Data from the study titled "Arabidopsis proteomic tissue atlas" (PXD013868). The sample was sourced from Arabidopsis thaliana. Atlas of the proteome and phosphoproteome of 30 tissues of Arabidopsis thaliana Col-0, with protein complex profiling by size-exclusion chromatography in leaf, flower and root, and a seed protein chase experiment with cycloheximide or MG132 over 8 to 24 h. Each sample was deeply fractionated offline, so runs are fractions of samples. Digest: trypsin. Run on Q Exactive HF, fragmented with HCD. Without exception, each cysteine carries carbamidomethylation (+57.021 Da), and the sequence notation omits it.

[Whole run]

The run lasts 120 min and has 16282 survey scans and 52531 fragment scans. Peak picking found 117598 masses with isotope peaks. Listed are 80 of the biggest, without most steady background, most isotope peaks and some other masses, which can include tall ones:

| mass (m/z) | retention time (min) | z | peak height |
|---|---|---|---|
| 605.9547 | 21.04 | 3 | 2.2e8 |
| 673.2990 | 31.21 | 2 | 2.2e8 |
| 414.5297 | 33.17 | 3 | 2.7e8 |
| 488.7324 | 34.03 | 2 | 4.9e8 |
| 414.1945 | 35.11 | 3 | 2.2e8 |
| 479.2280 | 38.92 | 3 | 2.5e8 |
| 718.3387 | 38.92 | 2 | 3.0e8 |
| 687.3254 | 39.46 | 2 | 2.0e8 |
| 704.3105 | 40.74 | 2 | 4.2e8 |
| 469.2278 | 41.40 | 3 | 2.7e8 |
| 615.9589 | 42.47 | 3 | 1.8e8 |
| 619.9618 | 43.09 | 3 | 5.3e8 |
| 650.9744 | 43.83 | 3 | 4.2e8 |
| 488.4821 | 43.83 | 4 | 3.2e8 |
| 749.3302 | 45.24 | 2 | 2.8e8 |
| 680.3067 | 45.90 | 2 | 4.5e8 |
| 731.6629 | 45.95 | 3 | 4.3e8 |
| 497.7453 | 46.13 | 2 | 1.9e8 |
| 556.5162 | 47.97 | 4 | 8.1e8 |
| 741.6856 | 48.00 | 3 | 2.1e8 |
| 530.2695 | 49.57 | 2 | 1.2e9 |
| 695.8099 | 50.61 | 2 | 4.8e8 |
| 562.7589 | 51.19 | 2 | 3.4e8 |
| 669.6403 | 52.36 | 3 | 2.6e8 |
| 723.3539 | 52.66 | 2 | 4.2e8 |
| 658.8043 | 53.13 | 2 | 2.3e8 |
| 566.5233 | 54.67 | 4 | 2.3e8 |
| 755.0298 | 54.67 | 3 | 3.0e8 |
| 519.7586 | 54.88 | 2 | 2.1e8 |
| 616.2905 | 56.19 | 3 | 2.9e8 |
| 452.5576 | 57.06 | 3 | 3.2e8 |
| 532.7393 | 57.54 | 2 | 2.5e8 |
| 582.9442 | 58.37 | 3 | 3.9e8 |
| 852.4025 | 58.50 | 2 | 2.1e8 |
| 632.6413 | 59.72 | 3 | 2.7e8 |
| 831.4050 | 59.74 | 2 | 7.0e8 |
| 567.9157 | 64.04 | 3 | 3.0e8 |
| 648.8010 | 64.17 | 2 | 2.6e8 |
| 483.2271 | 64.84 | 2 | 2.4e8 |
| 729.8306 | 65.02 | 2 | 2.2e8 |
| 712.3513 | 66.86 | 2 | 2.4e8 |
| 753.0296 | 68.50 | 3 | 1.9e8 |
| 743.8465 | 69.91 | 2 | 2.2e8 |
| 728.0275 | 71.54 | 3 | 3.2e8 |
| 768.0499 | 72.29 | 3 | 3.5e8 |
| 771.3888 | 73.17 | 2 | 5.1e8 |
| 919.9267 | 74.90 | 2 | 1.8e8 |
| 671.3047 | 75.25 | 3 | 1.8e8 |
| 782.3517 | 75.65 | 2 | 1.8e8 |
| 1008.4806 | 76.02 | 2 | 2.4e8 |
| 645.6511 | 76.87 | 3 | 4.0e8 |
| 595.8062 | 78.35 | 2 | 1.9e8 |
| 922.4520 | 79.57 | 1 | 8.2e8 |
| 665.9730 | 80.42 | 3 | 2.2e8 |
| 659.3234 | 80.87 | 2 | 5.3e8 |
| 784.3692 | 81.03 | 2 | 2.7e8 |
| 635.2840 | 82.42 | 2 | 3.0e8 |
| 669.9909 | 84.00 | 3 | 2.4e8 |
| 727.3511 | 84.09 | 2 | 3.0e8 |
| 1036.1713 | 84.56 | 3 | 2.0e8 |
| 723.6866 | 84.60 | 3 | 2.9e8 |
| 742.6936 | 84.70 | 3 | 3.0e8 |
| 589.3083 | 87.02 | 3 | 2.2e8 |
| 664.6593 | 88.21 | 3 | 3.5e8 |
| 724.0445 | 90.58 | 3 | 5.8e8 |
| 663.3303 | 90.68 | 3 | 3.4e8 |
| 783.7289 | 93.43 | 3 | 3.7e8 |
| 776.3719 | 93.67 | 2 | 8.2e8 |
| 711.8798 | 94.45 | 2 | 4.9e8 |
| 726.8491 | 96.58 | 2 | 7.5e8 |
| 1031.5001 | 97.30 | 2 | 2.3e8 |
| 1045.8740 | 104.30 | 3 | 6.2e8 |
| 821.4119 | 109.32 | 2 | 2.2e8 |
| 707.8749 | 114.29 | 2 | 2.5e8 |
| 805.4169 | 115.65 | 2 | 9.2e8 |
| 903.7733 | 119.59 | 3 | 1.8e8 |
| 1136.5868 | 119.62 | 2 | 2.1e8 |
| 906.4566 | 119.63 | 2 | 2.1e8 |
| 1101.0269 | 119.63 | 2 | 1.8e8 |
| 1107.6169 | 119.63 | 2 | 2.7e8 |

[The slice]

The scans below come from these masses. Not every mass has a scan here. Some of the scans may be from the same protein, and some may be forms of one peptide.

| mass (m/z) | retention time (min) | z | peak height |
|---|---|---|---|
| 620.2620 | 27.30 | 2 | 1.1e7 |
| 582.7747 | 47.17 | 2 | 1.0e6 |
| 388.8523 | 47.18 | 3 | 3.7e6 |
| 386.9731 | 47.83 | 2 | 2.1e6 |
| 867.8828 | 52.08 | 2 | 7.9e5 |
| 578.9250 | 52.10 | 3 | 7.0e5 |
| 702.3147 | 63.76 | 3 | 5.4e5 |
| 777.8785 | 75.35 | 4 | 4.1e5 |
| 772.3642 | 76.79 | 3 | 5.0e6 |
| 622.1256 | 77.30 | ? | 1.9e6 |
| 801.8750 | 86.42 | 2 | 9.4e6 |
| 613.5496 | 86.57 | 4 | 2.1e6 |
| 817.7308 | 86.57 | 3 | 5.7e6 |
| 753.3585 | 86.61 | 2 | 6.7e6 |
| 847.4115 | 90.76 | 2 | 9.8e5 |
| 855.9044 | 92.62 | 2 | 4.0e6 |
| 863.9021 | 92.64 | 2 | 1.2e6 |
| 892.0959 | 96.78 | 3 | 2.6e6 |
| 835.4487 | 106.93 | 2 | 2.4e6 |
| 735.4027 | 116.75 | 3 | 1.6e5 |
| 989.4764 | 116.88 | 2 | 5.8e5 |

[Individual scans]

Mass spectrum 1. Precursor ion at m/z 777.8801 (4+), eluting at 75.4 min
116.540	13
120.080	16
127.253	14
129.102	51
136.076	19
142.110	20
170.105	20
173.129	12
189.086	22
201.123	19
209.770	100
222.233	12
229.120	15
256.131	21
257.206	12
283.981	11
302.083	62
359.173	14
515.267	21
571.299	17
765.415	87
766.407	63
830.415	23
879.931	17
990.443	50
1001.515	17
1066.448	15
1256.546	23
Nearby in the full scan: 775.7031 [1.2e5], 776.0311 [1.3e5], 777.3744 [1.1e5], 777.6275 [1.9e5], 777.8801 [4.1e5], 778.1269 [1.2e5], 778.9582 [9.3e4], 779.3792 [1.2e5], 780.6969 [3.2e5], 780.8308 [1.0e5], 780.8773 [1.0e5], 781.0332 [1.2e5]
Best candidate: no confident match

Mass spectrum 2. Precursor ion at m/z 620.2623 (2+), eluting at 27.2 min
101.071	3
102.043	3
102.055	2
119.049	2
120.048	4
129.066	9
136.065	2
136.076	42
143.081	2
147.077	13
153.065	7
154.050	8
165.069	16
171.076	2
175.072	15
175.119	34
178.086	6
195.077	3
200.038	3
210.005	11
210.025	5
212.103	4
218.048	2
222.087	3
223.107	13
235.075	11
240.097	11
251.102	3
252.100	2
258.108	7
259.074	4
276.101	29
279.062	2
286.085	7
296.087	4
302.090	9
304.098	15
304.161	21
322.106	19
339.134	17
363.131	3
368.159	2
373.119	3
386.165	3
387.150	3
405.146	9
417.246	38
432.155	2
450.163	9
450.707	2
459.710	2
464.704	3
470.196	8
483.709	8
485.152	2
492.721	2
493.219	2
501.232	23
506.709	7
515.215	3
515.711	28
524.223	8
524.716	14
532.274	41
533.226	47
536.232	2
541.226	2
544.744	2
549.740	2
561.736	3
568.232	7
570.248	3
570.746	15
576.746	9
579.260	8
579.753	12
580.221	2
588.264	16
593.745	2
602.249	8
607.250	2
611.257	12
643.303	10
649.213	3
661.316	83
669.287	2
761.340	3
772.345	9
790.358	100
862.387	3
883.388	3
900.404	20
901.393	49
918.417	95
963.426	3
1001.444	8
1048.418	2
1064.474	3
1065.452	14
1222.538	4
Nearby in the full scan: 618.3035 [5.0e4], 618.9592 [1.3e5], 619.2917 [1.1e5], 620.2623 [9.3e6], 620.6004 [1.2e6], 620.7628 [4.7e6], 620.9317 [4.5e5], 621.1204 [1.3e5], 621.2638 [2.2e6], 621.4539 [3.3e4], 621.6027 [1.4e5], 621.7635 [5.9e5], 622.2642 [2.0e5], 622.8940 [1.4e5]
Best candidate: SSM(ox)QEEDLER (99%)
What each peak is:
- 101.071: imm. Q
- 102.055: imm. E
- 147.077: a2
- 175.072: b2
- 175.119: y1
- 235.075: internal SM(ox)
- 258.108: b3-CH4SO
- 276.101: internal M(ox)Q
- 304.098: b3-H2O
- 304.161: y2
- 322.106: b3
- 363.131: internal SM(ox)Q
- 386.165: b4-CH4SO
- 387.150: internal QEE
- 405.146: internal M(ox)QE
- 417.246: y3
- 432.155: b4-H2O
- 450.163: b4
- 450.707: y7-H2O(2+)
- 459.710: y7(2+)
- 501.232: y8-CH4SO(2+)
- 524.223: y8-H2O(2+)
- 524.716: y8-NH3(2+)
- 532.274: y4
- 533.226: y8(2+)
- 544.744: y9-CH4SO(2+)
- 568.232: y9-NH3(2+)
- 576.746: y9(2+)
- 588.264: p-CH4SO(2+)
- 611.257: p-H2O(2+)
- 643.303: y5-H2O
- 661.316: y5
- 772.345: y6-H2O
- 790.358: y6
- 900.404: y7-H2O
- 901.393: y7-NH3
- 918.417: y7
- 1048.418: y8-NH3
- 1065.452: y8

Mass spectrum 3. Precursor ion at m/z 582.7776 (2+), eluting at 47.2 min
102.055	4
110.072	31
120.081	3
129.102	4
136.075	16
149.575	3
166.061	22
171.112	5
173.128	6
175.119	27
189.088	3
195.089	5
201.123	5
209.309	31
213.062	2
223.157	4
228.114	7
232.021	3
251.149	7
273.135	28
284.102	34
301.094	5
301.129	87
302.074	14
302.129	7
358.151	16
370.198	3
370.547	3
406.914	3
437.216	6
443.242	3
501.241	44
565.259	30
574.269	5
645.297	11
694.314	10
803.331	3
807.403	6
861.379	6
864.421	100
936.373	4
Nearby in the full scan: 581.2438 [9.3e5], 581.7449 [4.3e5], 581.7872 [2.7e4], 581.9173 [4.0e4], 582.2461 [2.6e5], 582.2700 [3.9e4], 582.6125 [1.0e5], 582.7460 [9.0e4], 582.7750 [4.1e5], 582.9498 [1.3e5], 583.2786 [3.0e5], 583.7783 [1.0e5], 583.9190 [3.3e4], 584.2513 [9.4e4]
Best candidate: YHGLQEFDR (99%)
What each peak is:
- 102.055: imm. E
- 110.072: imm. H
- 120.081: imm. F
- 136.075: imm. Y
- 171.112: internal GL
- 175.119: y1
- 195.089: internal HG
- 273.135: a2
- 301.129: b2
- 358.151: b3
- 437.216: y3
- 501.241: y8(2+)
- 694.314: y5
- 807.403: y6
- 864.421: y7

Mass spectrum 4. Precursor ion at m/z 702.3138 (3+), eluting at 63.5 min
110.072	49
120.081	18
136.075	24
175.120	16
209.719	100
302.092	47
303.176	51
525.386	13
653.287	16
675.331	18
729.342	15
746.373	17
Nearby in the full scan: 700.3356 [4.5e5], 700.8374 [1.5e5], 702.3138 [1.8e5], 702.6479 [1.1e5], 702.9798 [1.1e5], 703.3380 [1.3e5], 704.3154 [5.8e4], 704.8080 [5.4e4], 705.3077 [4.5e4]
Best candidate: EELM(ox)ESGMADLHAVSADQR (85%); else something else (15%)
What each peak is:
- 110.072: imm. H
- 175.120: y1
- 303.176: y2
- 675.331: y6
- 729.342: y14(2+)
- 746.373: y7

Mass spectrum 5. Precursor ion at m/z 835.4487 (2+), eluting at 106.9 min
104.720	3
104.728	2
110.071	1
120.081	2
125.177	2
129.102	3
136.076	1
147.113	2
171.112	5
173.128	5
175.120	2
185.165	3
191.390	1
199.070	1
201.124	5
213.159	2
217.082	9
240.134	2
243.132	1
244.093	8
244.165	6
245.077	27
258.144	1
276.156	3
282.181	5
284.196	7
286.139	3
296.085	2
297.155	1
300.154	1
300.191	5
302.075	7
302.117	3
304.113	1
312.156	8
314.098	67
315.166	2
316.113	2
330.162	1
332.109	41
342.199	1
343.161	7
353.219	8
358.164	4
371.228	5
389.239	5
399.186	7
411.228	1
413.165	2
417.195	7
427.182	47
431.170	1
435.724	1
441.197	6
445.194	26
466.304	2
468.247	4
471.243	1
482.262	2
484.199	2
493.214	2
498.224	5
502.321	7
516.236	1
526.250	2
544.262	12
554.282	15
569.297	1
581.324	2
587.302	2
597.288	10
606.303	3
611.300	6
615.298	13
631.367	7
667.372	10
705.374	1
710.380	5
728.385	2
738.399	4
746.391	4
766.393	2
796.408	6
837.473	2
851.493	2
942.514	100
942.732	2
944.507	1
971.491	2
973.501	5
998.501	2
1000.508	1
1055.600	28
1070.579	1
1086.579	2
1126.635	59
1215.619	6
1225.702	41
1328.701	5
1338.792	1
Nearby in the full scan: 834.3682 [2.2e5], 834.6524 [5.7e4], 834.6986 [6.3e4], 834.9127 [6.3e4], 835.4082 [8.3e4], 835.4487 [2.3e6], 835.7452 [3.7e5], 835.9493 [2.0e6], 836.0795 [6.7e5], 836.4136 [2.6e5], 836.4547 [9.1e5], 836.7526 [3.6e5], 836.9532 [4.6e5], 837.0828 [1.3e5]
Best candidate: DESIVALPVDELIEK (99%)
What each peak is:
- 129.102: y1-H2O
- 147.113: y1
- 171.112: internal VA
- 173.128: internal SI-CO
- 185.165: internal IV-CO
- 201.124: internal SI
- 213.159: internal IV
- 217.082: a2
- 245.077: b2
- 258.144: y2-H2O
- 276.156: y2
- 282.181: internal ALP
- 284.196: internal IVA
- 300.191: internal SIV
- 304.113: a3
- 312.156: internal PVD
- 314.098: b3-H2O
- 332.109: b3
- 358.164: internal DEL
- 371.228: y3-H2O
- 389.239: y3
- 417.195: a4
- 427.182: b4-H2O
- 441.197: internal PVDE
- 445.194: b4
- 471.243: internal DELI
- 502.321: y4
- 526.250: b5-H2O
- 544.262: b5
- 554.282: internal PVDEL
- 587.302: a6
- 597.288: b6-H2O
- 615.298: b6
- 631.367: y5
- 728.385: b7
- 746.391: y6
- 942.514: y8
- 1055.600: y9
- 1126.635: y10
- 1225.702: y11
- 1338.792: y12

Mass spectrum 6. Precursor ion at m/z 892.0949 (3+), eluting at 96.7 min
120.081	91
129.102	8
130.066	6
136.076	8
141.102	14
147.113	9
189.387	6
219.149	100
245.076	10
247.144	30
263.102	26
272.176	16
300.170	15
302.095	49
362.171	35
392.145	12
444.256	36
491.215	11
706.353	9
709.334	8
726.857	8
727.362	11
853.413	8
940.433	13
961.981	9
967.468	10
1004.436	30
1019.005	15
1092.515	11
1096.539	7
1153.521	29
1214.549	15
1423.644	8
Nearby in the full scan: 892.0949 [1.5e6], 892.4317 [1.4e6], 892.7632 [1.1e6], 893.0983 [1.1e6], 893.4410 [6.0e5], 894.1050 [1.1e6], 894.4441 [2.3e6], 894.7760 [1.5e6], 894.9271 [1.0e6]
Best candidate: VFDEFNSLSVIYQKPSYM(ox)FTDK (90%)
What each peak is:
- 120.081: imm. F
- 129.102: y1-H2O
- 136.076: imm. Y
- 147.113: y1
- 219.149: a2
- 245.076: internal DE
- 247.144: b2
- 263.102: internal FD
- 362.171: b3
- 392.145: internal FDE
- 491.215: b4
- 853.413: y14-NH3(2+)
- 961.981: y16(2+)
- 1004.436: y8
- 1019.005: y17(2+)
- 1423.644: y11

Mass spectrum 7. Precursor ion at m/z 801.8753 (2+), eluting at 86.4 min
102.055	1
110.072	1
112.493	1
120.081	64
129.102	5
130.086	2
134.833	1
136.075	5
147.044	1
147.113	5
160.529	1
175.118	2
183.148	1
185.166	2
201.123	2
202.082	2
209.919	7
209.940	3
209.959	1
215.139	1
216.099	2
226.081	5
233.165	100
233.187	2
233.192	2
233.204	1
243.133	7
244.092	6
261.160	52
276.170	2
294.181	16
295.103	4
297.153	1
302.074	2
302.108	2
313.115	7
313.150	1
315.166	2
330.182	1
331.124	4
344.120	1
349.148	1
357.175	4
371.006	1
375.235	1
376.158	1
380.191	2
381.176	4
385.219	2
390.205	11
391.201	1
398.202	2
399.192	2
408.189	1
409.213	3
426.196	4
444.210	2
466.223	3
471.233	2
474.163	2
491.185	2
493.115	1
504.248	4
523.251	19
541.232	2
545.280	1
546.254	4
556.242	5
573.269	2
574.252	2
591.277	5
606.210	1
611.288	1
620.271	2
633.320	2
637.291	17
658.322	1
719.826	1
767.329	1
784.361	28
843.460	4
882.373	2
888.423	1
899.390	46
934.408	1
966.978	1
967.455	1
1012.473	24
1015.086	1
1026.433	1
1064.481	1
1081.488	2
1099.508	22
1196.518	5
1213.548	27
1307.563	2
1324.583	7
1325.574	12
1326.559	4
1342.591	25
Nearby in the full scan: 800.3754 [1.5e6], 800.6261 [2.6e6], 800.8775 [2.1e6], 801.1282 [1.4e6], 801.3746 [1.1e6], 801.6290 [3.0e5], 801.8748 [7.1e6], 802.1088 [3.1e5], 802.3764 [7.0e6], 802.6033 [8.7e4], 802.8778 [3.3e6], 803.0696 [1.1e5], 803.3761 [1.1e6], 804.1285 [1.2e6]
Best candidate: FLENSLDFNGGDFK (99%)
What each peak is:
- 102.055: imm. E
- 120.081: imm. F
- 129.102: y1-H2O
- 130.086: y1-NH3
- 147.113: y1
- 201.123: internal SL
- 202.082: internal NS
- 215.139: internal LE-CO
- 216.099: internal EN-CO
- 226.081: internal EN-H2O
- 233.165: a2
- 243.133: internal LE
- 244.092: internal EN
- 261.160: b2
- 276.170: y2-H2O
- 294.181: y2
- 313.115: internal ENS-H2O
- 315.166: internal NSL
- 331.124: internal ENS
- 344.120: internal NGGD
- 357.175: internal LEN
- 390.205: b3
- 391.201: y3-H2O
- 409.213: y3
- 444.210: internal LENS
- 504.248: b4
- 523.251: y5
- 573.269: b5-H2O
- 574.252: b5-NH3
- 591.277: b5
- 620.271: y6-NH3
- 637.291: y6
- 719.826: y13-NH3(2+)
- 767.329: y7-NH3
- 784.361: y7
- 899.390: y8
- 1012.473: y9
- 1081.488: y10-H2O
- 1099.508: y10
- 1196.518: y11-NH3
- 1213.548: y11
- 1324.583: y12-H2O
- 1325.574: y12-NH3
- 1342.591: y12

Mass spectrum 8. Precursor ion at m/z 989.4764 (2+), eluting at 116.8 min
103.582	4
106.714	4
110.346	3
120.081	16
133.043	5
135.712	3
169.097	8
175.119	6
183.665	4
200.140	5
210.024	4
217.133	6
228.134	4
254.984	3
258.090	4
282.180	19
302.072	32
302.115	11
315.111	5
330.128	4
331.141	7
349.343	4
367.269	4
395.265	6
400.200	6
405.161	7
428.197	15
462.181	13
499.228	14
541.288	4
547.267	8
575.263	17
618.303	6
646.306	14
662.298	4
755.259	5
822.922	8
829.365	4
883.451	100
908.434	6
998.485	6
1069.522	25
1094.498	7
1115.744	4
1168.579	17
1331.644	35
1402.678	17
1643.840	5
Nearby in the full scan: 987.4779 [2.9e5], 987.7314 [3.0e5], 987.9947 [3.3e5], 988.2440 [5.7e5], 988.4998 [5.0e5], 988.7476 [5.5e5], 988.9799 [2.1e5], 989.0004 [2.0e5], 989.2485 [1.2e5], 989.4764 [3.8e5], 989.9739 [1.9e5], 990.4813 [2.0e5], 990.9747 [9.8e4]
Best candidate: FPCGLAYVADPGYMLFR isolated at M+1 (99%)
What each peak is:
- 120.081: imm. F
- 133.043: imm. C(cam)
- 175.119: y1
- 217.133: a2
- 258.090: internal PC
- 315.111: internal PCG
- 331.141: internal CGL
- 405.161: b3
- 428.197: internal PCGL
- 462.181: b4
- 547.267: a5
- 575.263: b5
- 618.303: a6
- 646.306: b6
- 662.298: internal PCGLAY
- 883.451: y7
- 908.434: b8
- 998.485: y8
- 1069.522: y9
- 1094.498: b10
- 1168.579: y10
- 1331.644: y11
- 1402.678: y12

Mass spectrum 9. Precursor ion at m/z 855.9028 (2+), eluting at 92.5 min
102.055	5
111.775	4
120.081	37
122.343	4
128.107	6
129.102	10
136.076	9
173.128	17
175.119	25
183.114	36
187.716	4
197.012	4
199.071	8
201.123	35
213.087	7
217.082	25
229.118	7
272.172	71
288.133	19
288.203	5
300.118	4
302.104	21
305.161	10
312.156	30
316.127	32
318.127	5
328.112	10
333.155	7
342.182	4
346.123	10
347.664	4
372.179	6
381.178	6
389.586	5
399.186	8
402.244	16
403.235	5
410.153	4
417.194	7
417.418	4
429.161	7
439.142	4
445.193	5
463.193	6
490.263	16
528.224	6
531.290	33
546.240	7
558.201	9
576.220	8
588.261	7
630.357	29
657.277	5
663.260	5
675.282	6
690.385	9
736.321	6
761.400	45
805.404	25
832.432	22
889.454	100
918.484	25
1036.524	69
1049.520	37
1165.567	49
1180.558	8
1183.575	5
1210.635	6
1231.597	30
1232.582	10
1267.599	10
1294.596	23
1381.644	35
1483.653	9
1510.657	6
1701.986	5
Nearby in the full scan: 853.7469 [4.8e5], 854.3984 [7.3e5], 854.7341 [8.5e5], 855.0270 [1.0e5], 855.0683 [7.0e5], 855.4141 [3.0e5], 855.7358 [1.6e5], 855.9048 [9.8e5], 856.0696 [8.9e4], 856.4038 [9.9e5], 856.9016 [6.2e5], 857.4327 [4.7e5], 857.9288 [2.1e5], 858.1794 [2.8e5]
Best candidate: VTESEEFGAMVENLR (99%)
What each peak is:
- 102.055: imm. E
- 120.081: imm. F
- 173.128: a2
- 175.119: y1
- 183.114: b2-H2O
- 199.071: internal ES-H2O
- 201.123: b2
- 217.082: internal ES
- 229.118: internal VE
- 288.203: y2
- 300.118: internal TES-H2O
- 312.156: b3-H2O
- 318.127: internal TES
- 328.112: internal ESE-H2O
- 346.123: internal ESE
- 399.186: b4-H2O
- 402.244: y3
- 417.194: b4
- 528.224: b5-H2O
- 531.290: y4
- 546.240: b5
- 630.357: y5
- 657.277: b6-H2O
- 675.282: b6
- 761.400: y6
- 832.432: y7
- 889.454: y8
- 1036.524: y9
- 1165.567: y10
- 1294.596: y11
- 1381.644: y12

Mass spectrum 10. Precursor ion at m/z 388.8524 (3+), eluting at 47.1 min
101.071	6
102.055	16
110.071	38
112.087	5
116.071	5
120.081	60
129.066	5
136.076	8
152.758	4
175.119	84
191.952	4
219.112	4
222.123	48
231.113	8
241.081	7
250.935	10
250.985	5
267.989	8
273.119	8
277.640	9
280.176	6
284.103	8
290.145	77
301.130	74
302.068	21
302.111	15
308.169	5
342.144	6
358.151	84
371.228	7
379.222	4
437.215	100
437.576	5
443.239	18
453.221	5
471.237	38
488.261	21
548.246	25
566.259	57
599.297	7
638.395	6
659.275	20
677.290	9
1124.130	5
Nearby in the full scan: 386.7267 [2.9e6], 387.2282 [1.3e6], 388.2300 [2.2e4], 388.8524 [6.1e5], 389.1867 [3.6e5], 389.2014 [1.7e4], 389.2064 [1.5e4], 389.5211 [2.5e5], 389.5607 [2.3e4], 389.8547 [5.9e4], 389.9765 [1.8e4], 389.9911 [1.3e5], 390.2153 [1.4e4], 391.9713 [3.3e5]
The same neutral mass as scan 3, in a different charge state and at about the same time. Shared peaks include that scan's b2, b3, y1 and y3.
Best candidate: YHGLQEFDR (99%)
What each peak is:
- 101.071: imm. Q
- 102.055: imm. E
- 110.071: imm. H
- 112.087: imm. R-NH3
- 120.081: imm. F
- 136.076: imm. Y
- 175.119: y1
- 219.112: y3(2+)
- 273.119: y2-NH3
- 290.145: y2
- 301.130: b2
- 358.151: b3
- 437.215: y3
- 443.239: a4
- 453.221: b4-H2O
- 471.237: b4
- 548.246: y4-H2O
- 566.259: y4
- 599.297: b5
- 677.290: y5-NH3

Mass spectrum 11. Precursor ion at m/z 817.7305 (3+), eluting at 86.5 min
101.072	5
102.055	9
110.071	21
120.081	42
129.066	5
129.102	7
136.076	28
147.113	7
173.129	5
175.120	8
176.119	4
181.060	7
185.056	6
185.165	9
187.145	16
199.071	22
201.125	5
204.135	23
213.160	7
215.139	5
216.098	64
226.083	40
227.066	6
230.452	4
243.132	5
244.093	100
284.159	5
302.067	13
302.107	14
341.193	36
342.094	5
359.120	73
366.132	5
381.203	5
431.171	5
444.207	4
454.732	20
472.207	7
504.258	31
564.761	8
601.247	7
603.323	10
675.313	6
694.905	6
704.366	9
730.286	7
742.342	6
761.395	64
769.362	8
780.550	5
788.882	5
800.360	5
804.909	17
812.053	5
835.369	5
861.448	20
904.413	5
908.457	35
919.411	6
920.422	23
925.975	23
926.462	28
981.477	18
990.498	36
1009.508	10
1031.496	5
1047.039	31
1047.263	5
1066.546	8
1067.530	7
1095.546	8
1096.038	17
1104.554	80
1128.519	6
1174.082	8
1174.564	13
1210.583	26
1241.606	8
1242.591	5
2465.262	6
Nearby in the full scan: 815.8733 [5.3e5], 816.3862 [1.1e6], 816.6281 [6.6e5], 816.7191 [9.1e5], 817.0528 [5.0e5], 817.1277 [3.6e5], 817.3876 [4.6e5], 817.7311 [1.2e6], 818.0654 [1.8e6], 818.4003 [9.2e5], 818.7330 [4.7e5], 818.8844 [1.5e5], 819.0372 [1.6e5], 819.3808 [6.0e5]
Best candidate: NEDLEELRELGSGTFGTVYHGK (99%)
What each peak is:
- 102.055: imm. E
- 110.071: imm. H
- 120.081: imm. F
- 129.102: y1-H2O
- 136.076: imm. Y
- 147.113: y1
- 173.129: internal TV-CO
- 201.125: internal TV
- 204.135: y2
- 215.139: internal LE-CO
- 216.098: a2
- 226.083: b2-H2O
- 227.066: b2-NH3
- 243.132: internal LE
- 244.093: b2
- 341.193: y3
- 342.094: b3-NH3
- 359.120: b3
- 381.203: y7(2+)
- 444.207: a4
- 454.732: y8(2+)
- 472.207: b4
- 504.258: y4
- 564.761: b9(2+)
- 601.247: b5
- 603.323: y5
- 704.366: y6
- 730.286: b6
- 761.395: y7
- 804.909: y15(2+)
- 812.053: p-NH3(3+)
- 861.448: y16(2+)
- 908.457: y8
- 925.975: y17(2+)
- 981.477: b8-H2O
- 990.498: y18(2+)
- 1009.508: y9
- 1047.039: y19(2+)
- 1066.546: y10
- 1095.546: y20-H2O(2+)
- 1096.038: y20-NH3(2+)
- 1104.554: y20(2+)
- 1128.519: b9
- 1210.583: y12
- 1241.606: b10

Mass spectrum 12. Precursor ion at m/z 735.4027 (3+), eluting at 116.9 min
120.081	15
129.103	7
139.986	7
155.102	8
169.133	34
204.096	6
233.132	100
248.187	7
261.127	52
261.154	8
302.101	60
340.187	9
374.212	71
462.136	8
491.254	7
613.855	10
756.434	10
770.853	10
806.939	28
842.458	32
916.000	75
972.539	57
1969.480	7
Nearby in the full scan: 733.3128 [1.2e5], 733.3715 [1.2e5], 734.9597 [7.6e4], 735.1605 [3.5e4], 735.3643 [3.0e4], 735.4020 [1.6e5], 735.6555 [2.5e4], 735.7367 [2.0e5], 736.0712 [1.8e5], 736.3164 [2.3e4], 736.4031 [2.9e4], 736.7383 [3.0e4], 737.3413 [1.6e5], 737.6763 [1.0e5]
Best candidate: M(ox)ILFATGLDNIRDVIPFPR (90%)
What each peak is:
- 120.081: imm. F
- 233.132: a2
- 261.127: b2
- 374.212: b3
- 613.855: y10(2+)
- 806.939: y14(2+)
- 842.458: y15(2+)
- 916.000: y16(2+)
- 972.539: y17(2+)

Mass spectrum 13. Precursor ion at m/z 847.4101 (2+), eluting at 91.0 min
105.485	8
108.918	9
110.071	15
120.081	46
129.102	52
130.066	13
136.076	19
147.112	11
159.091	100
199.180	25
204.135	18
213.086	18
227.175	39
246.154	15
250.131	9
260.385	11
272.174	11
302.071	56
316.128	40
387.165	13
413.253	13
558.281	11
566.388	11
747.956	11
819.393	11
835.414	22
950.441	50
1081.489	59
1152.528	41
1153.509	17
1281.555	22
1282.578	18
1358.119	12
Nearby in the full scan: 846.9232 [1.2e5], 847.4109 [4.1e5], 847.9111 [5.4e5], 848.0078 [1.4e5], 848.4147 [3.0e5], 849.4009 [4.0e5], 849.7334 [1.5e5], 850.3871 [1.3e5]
Best candidate: LLWEAMDSIDQSTGK (99%)
What each peak is:
- 129.102: y1-H2O
- 147.112: y1
- 159.091: imm. W
- 199.180: a2
- 204.135: y2
- 227.175: b2
- 316.128: internal WE
- 387.165: internal WEA
- 413.253: b3
- 835.414: y8
- 950.441: y9
- 1081.489: y10
- 1152.528: y11
- 1281.555: y12

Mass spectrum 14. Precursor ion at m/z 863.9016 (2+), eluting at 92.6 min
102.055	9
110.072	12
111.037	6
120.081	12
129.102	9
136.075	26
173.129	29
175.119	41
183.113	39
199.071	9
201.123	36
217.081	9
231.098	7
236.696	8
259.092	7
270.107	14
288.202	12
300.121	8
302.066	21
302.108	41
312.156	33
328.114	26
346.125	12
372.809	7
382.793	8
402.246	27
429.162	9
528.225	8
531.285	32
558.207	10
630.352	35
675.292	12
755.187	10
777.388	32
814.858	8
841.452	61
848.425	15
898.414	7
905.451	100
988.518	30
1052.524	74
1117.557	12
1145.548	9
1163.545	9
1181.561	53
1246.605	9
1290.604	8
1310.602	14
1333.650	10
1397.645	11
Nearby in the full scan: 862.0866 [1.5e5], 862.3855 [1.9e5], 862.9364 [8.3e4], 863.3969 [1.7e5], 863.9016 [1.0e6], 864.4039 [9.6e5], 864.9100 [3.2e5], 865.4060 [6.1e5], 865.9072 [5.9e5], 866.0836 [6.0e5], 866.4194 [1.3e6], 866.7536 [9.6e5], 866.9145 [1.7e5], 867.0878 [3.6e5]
Compared with scan 9, this peptide measures about 16.00 Da heavier. The peaks in common include that scan's b2, b6, y1, y2, y3, y4 and y5. Shifted by that mass: that scan's y6 to 777.388, y7 to 848.425, y8 to 905.451, y9 to 1052.524, y10 to 1181.561.
Best candidate: VTESEEFGAM(ox)VENLR (99%)
What each peak is:
- 102.055: imm. E
- 120.081: imm. F
- 173.129: a2
- 175.119: y1
- 183.113: b2-H2O
- 199.071: internal ES-H2O
- 201.123: b2
- 217.081: internal ES
- 231.098: internal TE
- 259.092: internal EE
- 288.202: y2
- 312.156: b3-H2O
- 328.114: internal ESE-H2O
- 346.125: internal ESE
- 402.246: y3
- 528.225: b5-H2O
- 531.285: y4
- 630.352: y5
- 675.292: b6
- 777.388: y6
- 841.452: y8-CH4SO
- 848.425: y7
- 905.451: y8
- 988.518: y9-CH4SO
- 1052.524: y9
- 1117.557: y10-CH4SO
- 1163.545: y10-H2O
- 1181.561: y10
- 1246.605: y11-CH4SO
- 1310.602: y11
- 1397.645: y12

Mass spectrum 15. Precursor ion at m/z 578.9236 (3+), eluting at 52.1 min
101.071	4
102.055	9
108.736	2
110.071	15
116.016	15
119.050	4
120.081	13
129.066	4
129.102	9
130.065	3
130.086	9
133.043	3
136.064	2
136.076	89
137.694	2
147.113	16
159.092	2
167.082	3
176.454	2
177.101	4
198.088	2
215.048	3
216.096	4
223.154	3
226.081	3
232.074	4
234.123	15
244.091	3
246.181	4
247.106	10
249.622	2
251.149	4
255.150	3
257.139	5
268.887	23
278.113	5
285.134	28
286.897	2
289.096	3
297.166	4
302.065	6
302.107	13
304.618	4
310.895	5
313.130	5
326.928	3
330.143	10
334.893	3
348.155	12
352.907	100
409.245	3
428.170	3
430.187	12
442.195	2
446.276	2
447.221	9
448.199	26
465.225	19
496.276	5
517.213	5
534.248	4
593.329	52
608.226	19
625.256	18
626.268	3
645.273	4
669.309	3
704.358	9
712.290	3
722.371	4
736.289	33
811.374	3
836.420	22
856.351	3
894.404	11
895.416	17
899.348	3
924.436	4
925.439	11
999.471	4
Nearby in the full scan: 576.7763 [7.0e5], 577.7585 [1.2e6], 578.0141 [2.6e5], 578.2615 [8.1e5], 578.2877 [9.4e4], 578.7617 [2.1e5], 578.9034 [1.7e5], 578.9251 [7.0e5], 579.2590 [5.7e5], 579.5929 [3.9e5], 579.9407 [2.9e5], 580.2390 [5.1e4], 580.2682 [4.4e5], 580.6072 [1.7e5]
Best candidate: HFYCQYNEPSYVK (99%)
What each peak is:
- 101.071: imm. Q
- 102.055: imm. E
- 110.071: imm. H
- 120.081: imm. F
- 129.102: y1-H2O
- 130.086: y1-NH3
- 133.043: imm. C(cam)
- 136.076: imm. Y
- 147.113: y1
- 216.096: internal NE-CO
- 226.081: internal NE-H2O
- 244.091: internal NE
- 246.181: y2
- 257.139: a2
- 278.113: internal YN
- 285.134: b2
- 289.096: internal CQ
- 297.166: y5(2+)
- 304.618: b4(2+)
- 330.143: internal PSY-H2O
- 348.155: internal PSY
- 409.245: y3
- 430.187: b3-H2O
- 447.221: internal PSYV
- 448.199: b3
- 496.276: y4
- 593.329: y5
- 608.226: b4
- 704.358: y6-H2O
- 722.371: y6
- 736.289: b5
- 836.420: y7
- 899.348: b6
- 999.471: y8

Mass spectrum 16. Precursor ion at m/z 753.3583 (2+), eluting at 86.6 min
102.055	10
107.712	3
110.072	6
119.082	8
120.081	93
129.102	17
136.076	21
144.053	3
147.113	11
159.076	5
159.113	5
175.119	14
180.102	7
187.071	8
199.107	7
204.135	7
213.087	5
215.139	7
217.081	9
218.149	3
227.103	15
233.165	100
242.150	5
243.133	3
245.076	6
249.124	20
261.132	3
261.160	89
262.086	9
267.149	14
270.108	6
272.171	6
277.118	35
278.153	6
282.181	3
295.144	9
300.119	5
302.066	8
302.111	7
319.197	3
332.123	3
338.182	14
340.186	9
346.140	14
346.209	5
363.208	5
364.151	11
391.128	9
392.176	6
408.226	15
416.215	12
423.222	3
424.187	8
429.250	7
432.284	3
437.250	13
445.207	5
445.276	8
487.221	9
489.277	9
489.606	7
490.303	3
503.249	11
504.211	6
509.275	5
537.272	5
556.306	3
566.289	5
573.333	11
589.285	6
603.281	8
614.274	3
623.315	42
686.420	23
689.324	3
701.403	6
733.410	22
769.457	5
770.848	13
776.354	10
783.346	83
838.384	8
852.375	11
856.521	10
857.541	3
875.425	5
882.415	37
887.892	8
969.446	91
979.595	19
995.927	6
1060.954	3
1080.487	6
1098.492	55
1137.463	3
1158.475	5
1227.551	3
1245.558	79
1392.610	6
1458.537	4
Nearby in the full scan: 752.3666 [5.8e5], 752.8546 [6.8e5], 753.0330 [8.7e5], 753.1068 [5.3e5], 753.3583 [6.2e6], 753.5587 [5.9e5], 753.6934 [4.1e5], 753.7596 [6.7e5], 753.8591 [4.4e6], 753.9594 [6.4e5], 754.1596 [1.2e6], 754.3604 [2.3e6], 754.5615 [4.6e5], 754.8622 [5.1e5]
Best candidate: LFFESVCGEVYR (99%)
What each peak is:
- 102.055: imm. E
- 120.081: imm. F
- 136.076: imm. Y
- 159.076: internal GE-CO
- 175.119: y1
- 187.071: internal GE
- 217.081: internal ES
- 233.165: a2
- 249.124: internal FE-CO
- 261.160: b2
- 267.149: internal FF-CO
- 277.118: internal FE
- 295.144: internal FF
- 338.182: y2
- 346.140: internal FES-H2O
- 364.151: internal FES
- 392.176: y6(2+)
- 408.226: b3
- 424.187: internal FFE
- 437.250: y3
- 509.275: a4
- 537.272: b4
- 566.289: y4
- 614.274: y10-H2O(2+)
- 623.315: y5
- 783.346: y6
- 882.415: y7
- 969.446: y8
- 1080.487: y9-H2O
- 1098.492: y9
- 1227.551: y10-H2O
- 1245.558: y10
Likely interfering peptide: TCEILGELSSDDGHKGSIYAVSWSPDGK (4+, m/z 752.85): y1 147.113, y2 204.135, b2 262.086, b3 391.128, y4 416.215, y5 503.249, b4 504.211, y6 689.324, y7 776.354, y8 875.425

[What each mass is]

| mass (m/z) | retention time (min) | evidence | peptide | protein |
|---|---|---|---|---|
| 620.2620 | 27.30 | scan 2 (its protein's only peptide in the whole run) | SSM(ox)QEEDLER | RPS4 (rests on one peptide) |
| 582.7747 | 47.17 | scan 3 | YHGLQEFDR | SBE2.1 |
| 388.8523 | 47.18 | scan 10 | YHGLQEFDR | SBE2.1 |
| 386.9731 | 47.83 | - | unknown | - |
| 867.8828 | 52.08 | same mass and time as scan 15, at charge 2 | HFYCQYNEPSYVK | BETAA-AD |
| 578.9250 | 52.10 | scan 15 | HFYCQYNEPSYVK | BETAA-AD |
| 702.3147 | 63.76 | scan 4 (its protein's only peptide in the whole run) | EELM(ox)ESGMADLHAVSADQR | VTI12 (rests on one peptide) |
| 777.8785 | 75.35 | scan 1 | unknown | - |
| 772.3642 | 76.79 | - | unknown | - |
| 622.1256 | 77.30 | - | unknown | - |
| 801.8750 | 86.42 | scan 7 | FLENSLDFNGGDFK | CYP706A1 |
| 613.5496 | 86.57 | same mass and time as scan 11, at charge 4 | NEDLEELRELGSGTFGTVYHGK | RAF20 |
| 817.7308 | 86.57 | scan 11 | NEDLEELRELGSGTFGTVYHGK | RAF20 |
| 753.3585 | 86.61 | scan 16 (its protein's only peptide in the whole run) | LFFESVCGEVYR | CID12 (rests on one peptide) |
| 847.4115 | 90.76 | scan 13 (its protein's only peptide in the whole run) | LLWEAMDSIDQSTGK | PCS1 (rests on one peptide) |
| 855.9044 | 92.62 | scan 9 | VTESEEFGAMVENLR | RAF20 |
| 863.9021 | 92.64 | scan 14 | VTESEEFGAM(ox)VENLR | RAF20 |
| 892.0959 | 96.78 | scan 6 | VFDEFNSLSVIYQKPSYM(ox)FTDK | BETAA-AD |
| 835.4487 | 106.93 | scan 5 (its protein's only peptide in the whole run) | DESIVALPVDELIEK | AHA4 (rests on one peptide) |
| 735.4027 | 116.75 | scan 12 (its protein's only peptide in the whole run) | M(ox)ILFATGLDNIRDVIPFPR | SYNC1 (rests on one peptide) |
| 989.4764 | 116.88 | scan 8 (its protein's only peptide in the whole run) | FPCGLAYVADPGYMLFR isolated at M+1 | DEGP7 (rests on one peptide) |

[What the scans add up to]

- Scans 6 and 15: 2 peptides of Beta-adaptin-like protein A (BETAA-AD, Q9LDK9). These scans cover residues 343-355 and 583-604 of its 841 residues.
- Scans 9, 11 and 14: 2 peptides of RAF-like serine/threonine-protein kinase 20 (RAF20, Q9SAJ2). These scans cover residues 912-926 and 961-982 of its 1248 residues.